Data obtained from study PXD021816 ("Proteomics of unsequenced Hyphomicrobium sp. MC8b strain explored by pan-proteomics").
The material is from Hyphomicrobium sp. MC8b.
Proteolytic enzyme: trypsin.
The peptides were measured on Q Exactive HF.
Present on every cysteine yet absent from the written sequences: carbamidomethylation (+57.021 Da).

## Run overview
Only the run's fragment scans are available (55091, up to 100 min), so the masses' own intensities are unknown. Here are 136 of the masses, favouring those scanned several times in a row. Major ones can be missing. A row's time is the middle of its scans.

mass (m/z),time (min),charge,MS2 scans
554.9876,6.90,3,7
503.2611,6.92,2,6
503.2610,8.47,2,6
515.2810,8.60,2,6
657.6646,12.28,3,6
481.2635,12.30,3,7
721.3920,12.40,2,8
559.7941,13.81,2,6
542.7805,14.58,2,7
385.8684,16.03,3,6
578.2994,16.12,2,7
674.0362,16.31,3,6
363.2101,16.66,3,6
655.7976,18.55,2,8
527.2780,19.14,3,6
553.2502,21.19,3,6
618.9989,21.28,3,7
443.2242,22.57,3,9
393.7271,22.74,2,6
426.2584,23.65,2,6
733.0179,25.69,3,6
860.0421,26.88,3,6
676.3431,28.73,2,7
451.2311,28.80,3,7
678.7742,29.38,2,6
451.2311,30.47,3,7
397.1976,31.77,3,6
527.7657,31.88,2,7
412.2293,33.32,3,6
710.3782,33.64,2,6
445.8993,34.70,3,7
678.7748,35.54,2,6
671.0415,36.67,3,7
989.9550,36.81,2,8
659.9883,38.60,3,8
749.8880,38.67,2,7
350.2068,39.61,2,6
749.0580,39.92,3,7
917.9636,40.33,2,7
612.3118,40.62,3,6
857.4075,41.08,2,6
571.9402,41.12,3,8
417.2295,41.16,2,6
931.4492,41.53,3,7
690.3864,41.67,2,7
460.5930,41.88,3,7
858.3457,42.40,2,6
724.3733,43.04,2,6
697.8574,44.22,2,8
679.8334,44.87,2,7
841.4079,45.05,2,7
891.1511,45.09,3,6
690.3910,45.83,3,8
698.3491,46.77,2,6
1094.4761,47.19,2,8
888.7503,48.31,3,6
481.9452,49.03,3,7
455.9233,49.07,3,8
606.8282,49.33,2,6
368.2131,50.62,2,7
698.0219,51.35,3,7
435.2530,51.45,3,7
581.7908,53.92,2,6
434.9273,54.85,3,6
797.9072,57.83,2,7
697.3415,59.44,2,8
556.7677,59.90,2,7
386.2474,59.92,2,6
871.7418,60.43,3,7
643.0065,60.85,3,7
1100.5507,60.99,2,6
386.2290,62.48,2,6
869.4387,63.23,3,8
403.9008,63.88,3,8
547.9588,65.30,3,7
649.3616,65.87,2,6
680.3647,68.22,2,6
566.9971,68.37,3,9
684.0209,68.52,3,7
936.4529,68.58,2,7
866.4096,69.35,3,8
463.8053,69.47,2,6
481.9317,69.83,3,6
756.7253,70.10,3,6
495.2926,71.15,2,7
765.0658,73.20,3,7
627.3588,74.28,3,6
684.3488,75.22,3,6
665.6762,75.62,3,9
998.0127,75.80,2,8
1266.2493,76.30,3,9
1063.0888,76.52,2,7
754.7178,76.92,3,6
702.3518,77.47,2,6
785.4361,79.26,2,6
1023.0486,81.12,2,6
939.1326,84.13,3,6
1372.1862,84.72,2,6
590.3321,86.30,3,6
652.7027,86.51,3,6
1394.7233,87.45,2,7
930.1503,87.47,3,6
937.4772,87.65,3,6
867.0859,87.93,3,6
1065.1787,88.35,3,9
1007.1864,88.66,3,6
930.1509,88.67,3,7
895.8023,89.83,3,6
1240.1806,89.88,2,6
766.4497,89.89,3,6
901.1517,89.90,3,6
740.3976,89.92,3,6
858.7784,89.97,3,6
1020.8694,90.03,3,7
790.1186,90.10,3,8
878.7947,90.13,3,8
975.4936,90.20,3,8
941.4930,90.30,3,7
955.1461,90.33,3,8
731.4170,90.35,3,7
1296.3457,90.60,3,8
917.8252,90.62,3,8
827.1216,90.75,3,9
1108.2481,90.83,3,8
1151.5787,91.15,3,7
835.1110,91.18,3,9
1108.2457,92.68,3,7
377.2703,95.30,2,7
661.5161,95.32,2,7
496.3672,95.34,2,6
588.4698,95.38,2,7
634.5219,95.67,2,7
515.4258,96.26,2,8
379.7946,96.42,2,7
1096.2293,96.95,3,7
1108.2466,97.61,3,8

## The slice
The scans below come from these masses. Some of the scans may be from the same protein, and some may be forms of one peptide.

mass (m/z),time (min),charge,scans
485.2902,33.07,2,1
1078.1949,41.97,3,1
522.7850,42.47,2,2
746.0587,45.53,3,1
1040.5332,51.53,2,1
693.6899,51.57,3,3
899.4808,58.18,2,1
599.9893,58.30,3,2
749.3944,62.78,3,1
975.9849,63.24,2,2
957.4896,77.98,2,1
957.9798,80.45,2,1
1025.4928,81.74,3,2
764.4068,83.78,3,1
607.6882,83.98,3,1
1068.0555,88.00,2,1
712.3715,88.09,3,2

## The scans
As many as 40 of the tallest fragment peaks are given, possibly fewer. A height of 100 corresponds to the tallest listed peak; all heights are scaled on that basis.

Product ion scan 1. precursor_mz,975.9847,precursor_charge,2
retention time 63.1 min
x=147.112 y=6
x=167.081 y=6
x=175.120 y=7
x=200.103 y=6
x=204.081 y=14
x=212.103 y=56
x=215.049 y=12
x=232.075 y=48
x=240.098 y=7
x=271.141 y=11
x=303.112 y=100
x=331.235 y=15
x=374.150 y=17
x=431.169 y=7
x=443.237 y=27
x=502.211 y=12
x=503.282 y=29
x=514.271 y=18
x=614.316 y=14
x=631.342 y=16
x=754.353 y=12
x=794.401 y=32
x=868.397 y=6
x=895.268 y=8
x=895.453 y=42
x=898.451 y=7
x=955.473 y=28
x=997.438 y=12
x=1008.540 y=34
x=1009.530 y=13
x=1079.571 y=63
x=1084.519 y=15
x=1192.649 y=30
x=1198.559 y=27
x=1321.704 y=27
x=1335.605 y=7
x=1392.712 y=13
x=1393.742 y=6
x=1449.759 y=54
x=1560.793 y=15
Match: ACAAQGAEIALTYQGDALK
Match confidence: near certain
Peak assignments: y1 147.112, int. AQ 200.103, a2 204.081, b2 232.075, int. AAQ 271.141, b3 303.112, y3 331.235, b4 374.150, int. CAAQ 431.169, b5 502.211, y5 503.282, y6-NH3 614.316, y6 631.342, y7 794.401, y8 895.453, y9 1008.540, y10 1079.571, y11 1192.649, y12 1321.704, y14 1449.759, y15-NH3 1560.793

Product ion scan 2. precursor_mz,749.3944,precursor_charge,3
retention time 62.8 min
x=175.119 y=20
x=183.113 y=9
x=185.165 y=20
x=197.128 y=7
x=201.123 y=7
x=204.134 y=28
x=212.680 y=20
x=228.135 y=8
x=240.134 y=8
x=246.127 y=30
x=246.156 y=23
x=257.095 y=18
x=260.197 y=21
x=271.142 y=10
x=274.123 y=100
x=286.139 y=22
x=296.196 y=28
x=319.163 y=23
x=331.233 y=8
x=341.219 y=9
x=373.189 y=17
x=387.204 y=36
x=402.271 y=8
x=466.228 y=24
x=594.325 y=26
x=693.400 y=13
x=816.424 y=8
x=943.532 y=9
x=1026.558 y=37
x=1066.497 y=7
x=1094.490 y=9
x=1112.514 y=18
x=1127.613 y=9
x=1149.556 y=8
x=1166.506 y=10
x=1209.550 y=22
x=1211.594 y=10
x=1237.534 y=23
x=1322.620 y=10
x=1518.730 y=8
Match: LCLVQLSSGDGTAHLVKFDGK isolated at M+1
Match confidence: near certain
Peak assignments: int. LS-H2O 183.113, int. LS 201.123, y2 204.134, int. VQ 228.135, a2 246.127, b2 274.123, y3 319.163, int. LVQ 341.219, int. CLV 373.189, b3 387.204, y4 466.228, y5 594.325, y6 693.400, y16^2+ 816.424, y8 943.532, y15 1518.730

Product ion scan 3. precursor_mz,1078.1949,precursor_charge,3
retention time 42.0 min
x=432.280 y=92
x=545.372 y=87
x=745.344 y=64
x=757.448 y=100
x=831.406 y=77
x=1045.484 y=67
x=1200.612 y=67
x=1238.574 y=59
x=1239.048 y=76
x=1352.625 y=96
Match: GVSGE[Methyl]IHHVDSGYHIQGMKNEDAPDISVVK
Match confidence: long shot
Next best: GVSGEIHHVD[Methyl]SGYHIQGMKNEDAPDISVVK [long shot]; GVSGEIHHVDSGYHIQGMKNED[Methyl]APDISVVK [long shot]; GVSGEIHHVDSGYHIQGMKNE[Methyl]DAPDISVVK [long shot]
These differ only in where the modification sits.
Peak assignments, taking the likeliest candidate: y4 432.280, y5 545.372, b14^2+ 745.344, y7 757.448, b8 831.406, b23^2+ 1238.574, b13 1352.625

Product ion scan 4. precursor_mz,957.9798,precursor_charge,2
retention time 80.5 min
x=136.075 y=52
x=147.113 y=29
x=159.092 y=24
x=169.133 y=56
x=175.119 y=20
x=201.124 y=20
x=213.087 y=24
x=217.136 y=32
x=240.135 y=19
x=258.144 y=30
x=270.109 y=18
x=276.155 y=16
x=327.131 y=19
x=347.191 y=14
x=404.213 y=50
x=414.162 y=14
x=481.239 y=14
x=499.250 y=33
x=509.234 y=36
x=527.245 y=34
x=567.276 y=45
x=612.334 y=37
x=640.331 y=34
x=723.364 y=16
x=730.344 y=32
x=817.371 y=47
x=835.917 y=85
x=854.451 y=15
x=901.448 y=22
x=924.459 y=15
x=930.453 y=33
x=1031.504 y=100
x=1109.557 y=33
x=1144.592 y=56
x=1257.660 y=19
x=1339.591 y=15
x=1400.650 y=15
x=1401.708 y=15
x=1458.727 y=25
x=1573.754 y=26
Match: LMPN[Deamidated]GGSLVTLTYYGAEK
Match confidence: near certain
Peak assignments: imm. Y 136.075, y1 147.113, int. SL 201.124, int. PN[Deamidated] 213.087, a2 217.136, y2-H2O 258.144, int. PN[Deamidated]G 270.109, y2 276.155, int. YY 327.131, y3 347.191, y4 404.213, int. PN[Deamidated]GGS 414.162, int. PN[Deamidated]GGSL 527.245, y5 567.276, y6 730.344, y16^2+ 835.917, y17^2+ 901.448, y10 1144.592, y11 1257.660, y13 1401.708, y14 1458.727, y15 1573.754

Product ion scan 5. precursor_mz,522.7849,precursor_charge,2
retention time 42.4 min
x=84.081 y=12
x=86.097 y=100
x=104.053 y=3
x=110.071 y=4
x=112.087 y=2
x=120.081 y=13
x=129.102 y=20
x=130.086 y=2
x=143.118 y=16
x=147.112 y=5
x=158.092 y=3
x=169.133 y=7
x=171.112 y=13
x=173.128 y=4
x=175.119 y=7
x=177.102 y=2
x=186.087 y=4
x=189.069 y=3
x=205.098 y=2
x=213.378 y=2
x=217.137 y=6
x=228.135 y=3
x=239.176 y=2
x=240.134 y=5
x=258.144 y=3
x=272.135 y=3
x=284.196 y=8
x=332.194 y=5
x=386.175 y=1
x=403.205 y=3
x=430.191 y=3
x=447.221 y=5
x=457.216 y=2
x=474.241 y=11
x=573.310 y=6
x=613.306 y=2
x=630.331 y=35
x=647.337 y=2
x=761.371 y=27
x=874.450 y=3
Match: GLIMGVANNR
Match confidence: near certain
Peak assignments: imm. L/I 86.097, imm. M 104.053, imm. R-NH3 112.087, a2 143.118, y1-NH3 158.092, b2 171.112, y1 175.119, int. AN 186.087, int. MG 189.069, int. GVA 228.135, y2-NH3 272.135, b3 284.196, y3-NH3 386.175, y3 403.205, y4-NH3 457.216, y4 474.241, y5 573.310, y6-NH3 613.306, y6 630.331, y7 761.371, y8 874.450

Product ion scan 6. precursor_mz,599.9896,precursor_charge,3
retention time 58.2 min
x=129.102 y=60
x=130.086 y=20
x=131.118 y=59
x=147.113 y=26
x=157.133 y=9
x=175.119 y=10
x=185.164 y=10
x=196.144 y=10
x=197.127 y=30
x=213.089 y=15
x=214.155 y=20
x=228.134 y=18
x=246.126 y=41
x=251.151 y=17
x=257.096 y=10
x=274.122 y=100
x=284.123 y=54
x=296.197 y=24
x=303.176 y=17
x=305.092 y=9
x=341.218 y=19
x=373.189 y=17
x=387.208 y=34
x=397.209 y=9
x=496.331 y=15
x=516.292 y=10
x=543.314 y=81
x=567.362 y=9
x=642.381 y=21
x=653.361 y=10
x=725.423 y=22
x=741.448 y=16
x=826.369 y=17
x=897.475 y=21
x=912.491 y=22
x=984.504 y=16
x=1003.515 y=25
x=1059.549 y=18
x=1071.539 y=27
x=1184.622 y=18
Match: LCLVQLSSGDGTAHLVK
Match confidence: near certain
Peak assignments: y1-H2O 129.102, y1-NH3 130.086, y1 147.113, a2 246.126, b2 274.122, int. LVQ 341.218, int. CLV 373.189, b3 387.208, y4 496.331, y5 567.362, y7 725.423, y9 897.475, y10 984.504, y11 1071.539, y12 1184.622

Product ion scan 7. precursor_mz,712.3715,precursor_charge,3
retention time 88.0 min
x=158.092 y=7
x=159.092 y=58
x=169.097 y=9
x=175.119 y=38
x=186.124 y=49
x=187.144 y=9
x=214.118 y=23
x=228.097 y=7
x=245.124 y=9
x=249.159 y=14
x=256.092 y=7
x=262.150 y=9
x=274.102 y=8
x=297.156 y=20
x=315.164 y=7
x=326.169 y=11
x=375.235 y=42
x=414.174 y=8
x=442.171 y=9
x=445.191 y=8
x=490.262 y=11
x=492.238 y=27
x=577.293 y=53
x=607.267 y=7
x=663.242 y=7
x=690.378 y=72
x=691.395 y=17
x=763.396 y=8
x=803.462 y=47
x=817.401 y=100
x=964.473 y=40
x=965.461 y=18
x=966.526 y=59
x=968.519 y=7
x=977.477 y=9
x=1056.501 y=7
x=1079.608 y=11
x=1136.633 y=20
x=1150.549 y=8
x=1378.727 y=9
Match: not identified

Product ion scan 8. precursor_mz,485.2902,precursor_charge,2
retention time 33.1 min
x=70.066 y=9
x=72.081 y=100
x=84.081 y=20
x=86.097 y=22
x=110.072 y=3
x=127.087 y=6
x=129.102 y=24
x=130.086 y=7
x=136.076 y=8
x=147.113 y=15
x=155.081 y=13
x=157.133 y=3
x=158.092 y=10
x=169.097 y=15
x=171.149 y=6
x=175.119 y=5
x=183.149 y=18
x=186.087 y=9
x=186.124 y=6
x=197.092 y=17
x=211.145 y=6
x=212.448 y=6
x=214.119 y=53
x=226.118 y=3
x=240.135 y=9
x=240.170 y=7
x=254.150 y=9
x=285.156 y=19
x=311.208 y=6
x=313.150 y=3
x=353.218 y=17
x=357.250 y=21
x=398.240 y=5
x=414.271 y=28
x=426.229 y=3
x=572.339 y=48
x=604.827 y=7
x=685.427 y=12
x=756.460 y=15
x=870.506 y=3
Match: VNAISAGPIK
Match confidence: near certain
Peak assignments: imm. P 70.066, imm. V 72.081, imm. K-NH3 84.081, imm. L/I 86.097, int. GP-CO 127.087, y1-H2O 129.102, y1-NH3 130.086, y1 147.113, int. GP 155.081, int. NA-CO 158.092, int. PI-CO 183.149, int. NA 186.087, a2 186.124, b2-NH3 197.092, int. PI 211.145, b2 214.119, int. AGP 226.118, b3 285.156, int. SAGP 313.150, y3 357.250, b4 398.240, y4 414.271, y6 572.339, y7 685.427, y8 756.460, y9 870.506

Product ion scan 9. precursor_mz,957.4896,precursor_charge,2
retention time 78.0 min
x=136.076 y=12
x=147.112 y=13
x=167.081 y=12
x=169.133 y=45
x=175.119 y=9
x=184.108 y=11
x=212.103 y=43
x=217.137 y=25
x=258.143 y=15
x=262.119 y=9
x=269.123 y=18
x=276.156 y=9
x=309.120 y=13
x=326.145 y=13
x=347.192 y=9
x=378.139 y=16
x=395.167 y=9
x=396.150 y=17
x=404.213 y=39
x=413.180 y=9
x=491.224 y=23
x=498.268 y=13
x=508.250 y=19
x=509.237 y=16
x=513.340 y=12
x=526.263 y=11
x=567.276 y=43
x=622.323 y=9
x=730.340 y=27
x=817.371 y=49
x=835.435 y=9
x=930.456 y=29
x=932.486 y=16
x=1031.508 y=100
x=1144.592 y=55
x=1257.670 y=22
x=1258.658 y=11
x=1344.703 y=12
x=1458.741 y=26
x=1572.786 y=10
Against scan 4, the neutral mass is about 0.98 Da lighter. Shared peaks include that scan's y2, y3, y4, y5, y6, y10, y11 and y14. Shifted by that mass: scan 4's y15 to 1572.786.
Match: LMPNGGSLVTLTYYGAEK
Match confidence: near certain
Peak assignments: imm. Y 136.076, y1 147.112, a2 217.137, y2-H2O 258.143, int. PNG 269.123, y2 276.156, int. PNGG 326.145, y3 347.192, y4 404.213, int. PNGGS 413.180, int. PNGGSL 526.263, y5 567.276, y6 730.340, y10 1144.592, y11 1257.670, y12 1344.703, y14 1458.741, y15 1572.786

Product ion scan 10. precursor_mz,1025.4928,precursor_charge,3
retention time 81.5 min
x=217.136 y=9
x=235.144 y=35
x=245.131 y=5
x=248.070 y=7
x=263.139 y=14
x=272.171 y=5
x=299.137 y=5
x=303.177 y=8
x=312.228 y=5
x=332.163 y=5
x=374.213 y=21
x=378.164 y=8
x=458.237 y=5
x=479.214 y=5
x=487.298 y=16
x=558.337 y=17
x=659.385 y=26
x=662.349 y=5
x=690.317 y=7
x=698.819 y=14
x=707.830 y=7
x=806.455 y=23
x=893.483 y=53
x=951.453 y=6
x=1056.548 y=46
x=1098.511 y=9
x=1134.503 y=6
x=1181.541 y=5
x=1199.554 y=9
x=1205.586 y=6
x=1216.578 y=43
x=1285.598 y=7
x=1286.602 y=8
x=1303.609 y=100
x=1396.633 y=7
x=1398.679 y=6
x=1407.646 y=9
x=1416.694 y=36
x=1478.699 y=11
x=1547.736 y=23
Match: YVDTTEKNFTQSM[Oxidation]LISCFSFTALAQR
Match confidence: near certain
Peak assignments: a2 235.144, b2-H2O 245.131, int. SC 248.070, b2 263.139, y2 303.177, y3 374.213, b3 378.164, b4 479.214, y4 487.298, y5 558.337, y6 659.385, b12-H2O^2+ 698.819, b12^2+ 707.830, y7 806.455, y8 893.483, b8 951.453, b9 1098.511, b10-H2O 1181.541, b10 1199.554, b22-H2O^2+ 1285.598, b12-H2O 1396.633

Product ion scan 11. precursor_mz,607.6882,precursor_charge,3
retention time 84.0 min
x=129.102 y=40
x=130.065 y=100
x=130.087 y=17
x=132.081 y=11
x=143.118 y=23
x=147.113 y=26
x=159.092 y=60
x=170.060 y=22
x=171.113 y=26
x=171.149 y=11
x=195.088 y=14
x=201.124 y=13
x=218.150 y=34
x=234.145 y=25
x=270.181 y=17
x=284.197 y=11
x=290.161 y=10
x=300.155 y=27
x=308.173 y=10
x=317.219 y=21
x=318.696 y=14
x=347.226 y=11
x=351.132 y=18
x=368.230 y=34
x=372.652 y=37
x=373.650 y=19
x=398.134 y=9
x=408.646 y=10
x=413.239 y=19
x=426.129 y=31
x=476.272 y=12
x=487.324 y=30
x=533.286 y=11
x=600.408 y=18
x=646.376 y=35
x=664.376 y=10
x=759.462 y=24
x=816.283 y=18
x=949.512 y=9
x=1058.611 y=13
Match: HGLKDLVGELLGIELSK
Match confidence: toss-up
Next best: HGLKDLVGEILGIELSK [long shot]; HGLKDLVGEILGIEISK [long shot]
The I/L forms fit the peaks equally well.
Peak assignments, taking the likeliest candidate: y1-H2O 129.102, y1-NH3 130.087, y1 147.113, b2 195.088, y2 234.145, int. LVG 270.181, int. LLG 284.197, b3-H2O 290.161, int. GEL 300.155, b3 308.173, y3 347.226, int. GELL 413.239, y4 476.272, b5-H2O 533.286, y6 646.376, b6 664.376, y7 759.462, b9 949.512, y10 1058.611

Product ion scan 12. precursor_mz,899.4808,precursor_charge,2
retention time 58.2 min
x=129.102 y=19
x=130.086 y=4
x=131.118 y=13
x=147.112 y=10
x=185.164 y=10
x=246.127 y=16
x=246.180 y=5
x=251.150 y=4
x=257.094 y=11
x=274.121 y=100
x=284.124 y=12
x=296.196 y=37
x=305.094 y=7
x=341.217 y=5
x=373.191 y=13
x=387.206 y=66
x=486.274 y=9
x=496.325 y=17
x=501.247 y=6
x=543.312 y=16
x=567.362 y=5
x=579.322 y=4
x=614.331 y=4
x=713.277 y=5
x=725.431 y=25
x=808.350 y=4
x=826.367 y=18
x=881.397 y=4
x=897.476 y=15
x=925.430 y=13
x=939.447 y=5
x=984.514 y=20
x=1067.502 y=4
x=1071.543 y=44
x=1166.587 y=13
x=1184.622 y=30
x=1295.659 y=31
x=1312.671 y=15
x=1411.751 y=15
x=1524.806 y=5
The same neutral mass as scan 6, at another charge and at about the same time. Recurring here: scan 6's y1, y4, y5, y7, y9, y10, y11 and y12.
Match: LCLVQLSSGDGTAHLVK
Match confidence: near certain
Peak assignments: y1-H2O 129.102, y1-NH3 130.086, y1 147.112, a2 246.127, y2 246.180, int. HL 251.150, b2 274.121, int. LVQ 341.217, int. CLV 373.191, b3 387.206, b4 486.274, y4 496.325, int. CLVQ 501.247, y5 567.362, b5 614.331, y7 725.431, y9 897.476, y10 984.514, y11 1071.543, y12 1184.622, y13-NH3 1295.659, y13 1312.671, y14 1411.751

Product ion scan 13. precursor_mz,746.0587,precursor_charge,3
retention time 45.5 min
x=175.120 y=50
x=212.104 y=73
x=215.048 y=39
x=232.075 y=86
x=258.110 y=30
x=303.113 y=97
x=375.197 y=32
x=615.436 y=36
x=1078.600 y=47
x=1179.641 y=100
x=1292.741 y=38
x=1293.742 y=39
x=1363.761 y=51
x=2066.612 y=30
Match: ACAAQGAEIALTYQGDALKKR isolated at M+1
Match confidence: very likely
Peak assignments: y1 175.120, b2 232.075, int. GAE 258.110, b3 303.113, y5 615.436, y9 1078.600, y10 1179.641, y11 1292.741, y11 13C 1293.742, y12 1363.761

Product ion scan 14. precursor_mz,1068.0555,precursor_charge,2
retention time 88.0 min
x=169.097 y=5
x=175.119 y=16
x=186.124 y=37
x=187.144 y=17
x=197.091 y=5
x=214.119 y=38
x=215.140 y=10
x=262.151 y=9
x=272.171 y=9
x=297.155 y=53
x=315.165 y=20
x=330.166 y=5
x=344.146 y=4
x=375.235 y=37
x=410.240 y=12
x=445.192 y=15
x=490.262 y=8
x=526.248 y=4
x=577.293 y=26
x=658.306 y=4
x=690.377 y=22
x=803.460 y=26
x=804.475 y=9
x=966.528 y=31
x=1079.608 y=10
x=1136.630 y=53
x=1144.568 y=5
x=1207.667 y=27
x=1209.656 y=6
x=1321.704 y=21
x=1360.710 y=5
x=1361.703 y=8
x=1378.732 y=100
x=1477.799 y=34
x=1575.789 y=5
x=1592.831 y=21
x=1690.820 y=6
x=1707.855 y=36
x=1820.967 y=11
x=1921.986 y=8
Match: not identified

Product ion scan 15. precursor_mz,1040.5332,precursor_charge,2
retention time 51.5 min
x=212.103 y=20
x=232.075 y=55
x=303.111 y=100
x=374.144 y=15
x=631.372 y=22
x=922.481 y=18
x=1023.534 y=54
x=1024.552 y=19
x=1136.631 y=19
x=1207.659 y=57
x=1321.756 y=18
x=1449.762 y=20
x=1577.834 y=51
Match: ACAAQGAEIALTYQGDALKK isolated at M+1
Match confidence: very likely
Peak assignments: b2 232.075, b3 303.111, b4 374.144, y6 631.372, y8 922.481, y9 1023.534, y10 1136.631, y11 1207.659, y13 1449.762, y15 1577.834

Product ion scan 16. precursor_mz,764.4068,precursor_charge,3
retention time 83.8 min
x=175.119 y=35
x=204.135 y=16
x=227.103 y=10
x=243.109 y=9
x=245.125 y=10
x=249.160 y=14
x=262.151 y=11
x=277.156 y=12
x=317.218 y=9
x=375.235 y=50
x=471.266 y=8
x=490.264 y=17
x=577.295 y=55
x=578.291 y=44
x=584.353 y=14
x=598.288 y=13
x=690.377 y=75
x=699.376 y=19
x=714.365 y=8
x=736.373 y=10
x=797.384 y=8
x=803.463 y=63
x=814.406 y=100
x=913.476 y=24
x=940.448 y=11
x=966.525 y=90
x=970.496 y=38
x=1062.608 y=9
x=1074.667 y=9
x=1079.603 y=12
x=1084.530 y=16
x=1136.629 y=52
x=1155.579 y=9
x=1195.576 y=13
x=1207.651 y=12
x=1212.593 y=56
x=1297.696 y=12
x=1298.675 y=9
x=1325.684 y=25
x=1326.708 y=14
Match: unknown

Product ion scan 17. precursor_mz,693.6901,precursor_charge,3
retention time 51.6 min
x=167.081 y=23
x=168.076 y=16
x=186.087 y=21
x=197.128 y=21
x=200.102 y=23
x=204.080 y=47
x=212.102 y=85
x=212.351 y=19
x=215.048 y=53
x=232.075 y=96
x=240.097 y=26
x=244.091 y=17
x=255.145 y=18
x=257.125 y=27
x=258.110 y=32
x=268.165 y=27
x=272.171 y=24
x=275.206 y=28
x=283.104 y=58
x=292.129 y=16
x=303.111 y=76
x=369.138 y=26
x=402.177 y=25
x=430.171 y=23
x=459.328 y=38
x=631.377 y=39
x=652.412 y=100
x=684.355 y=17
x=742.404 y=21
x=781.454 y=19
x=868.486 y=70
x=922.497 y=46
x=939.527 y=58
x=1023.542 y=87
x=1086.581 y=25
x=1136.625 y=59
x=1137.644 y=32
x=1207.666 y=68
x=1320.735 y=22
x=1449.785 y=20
Compared with scan 1, the neutral mass is about 128.09 Da heavier. Shared peaks include that scan's b2 and b3. Moved by the same mass: that scan's y1 to 275.206 (y2 here), y3 to 459.328 (y4 here), y5 to 631.377 (y6 here), y7 to 922.497 (y8 here), y8 to 1023.542 (y9 here).
Match: ACAAQGAEIALTYQGDALKK
Match confidence: near certain
Peak assignments: int. QG 186.087, int. AQ 200.102, a2 204.080, b2 232.075, int. GAE-H2O 240.097, int. GDA 244.091, int. AQG 257.125, int. GAE 258.110, y2 275.206, int. YQ 292.129, b3 303.111, y4 459.328, y6 631.377, y7-NH3 742.404, y8 922.497, y9 1023.542, y10 1136.625, y11 1207.666, y12 1320.735, y13 1449.785

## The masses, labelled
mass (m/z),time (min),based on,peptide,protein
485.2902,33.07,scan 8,VNAISAGPIK,Enoyl-[acyl-carrier-protein] reductase [NADH] (A0A1I7NGW4)
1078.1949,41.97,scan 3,GVSGE[Methyl]IHHVDSGYHIQGMKNEDAPDISVVK (only a guess),"Enoyl-[acyl-carrier-protein] reductase [NADH] (A0A1I7NGW4), if the peptide is right"
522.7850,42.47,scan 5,GLIMGVANNR,Enoyl-[acyl-carrier-protein] reductase [NADH] (A0A1I7NGW4)
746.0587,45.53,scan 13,ACAAQGAEIALTYQGDALKKR isolated at M+1,Enoyl-[acyl-carrier-protein] reductase [NADH] (A0A1I7NGW4)
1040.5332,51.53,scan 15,ACAAQGAEIALTYQGDALKK isolated at M+1,Enoyl-[acyl-carrier-protein] reductase [NADH] (A0A1I7NGW4)
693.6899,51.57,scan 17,ACAAQGAEIALTYQGDALKK,Enoyl-[acyl-carrier-protein] reductase [NADH] (A0A1I7NGW4)
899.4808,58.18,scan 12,LCLVQLSSGDGTAHLVK,Ribonuclease D (A0A1I7MUC3)
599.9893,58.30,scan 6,LCLVQLSSGDGTAHLVK,Ribonuclease D (A0A1I7MUC3)
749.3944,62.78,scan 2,LCLVQLSSGDGTAHLVKFDGK isolated at M+1,Ribonuclease D (A0A1I7MUC3)
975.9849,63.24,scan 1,ACAAQGAEIALTYQGDALK,Enoyl-[acyl-carrier-protein] reductase [NADH] (A0A1I7NGW4)
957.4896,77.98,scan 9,LMPNGGSLVTLTYYGAEK,Enoyl-[acyl-carrier-protein] reductase [NADH] (A0A1I7NGW4)
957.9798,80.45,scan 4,LMPN[Deamidated]GGSLVTLTYYGAEK,Enoyl-[acyl-carrier-protein] reductase [NADH] (A0A1I7NGW4)
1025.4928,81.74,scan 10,YVDTTEKNFTQSM[Oxidation]LISCFSFTALAQR,a variant or close relative of Enoyl-[acyl-carrier-protein] reductase [NADH] (A0A1I7NGW4)
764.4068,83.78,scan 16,unassigned,-
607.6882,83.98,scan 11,HGLKDLVGELLGIELSK (I or L uncertain),Ribonuclease D (A0A1I7MUC3)
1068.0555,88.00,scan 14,unassigned,-
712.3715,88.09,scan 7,unassigned,-

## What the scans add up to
- Scans 1, 4, 5, 8, 9, 10, 13, 15 and 17: 7 peptides of Enoyl-[acyl-carrier-protein] reductase [NADH] (SAMN04488557_2115, A0A1I7NGW4, Hyphomicrobium facile) or of its close relatives. Scan 3 may belong here too.
- Scans 2, 6, 11 and 12: 3 peptides of Ribonuclease D (SAMN04488557_0278, A0A1I7MUC3, Hyphomicrobium facile). These scans cover residues 39-59 and 117-133 of its 206 residues.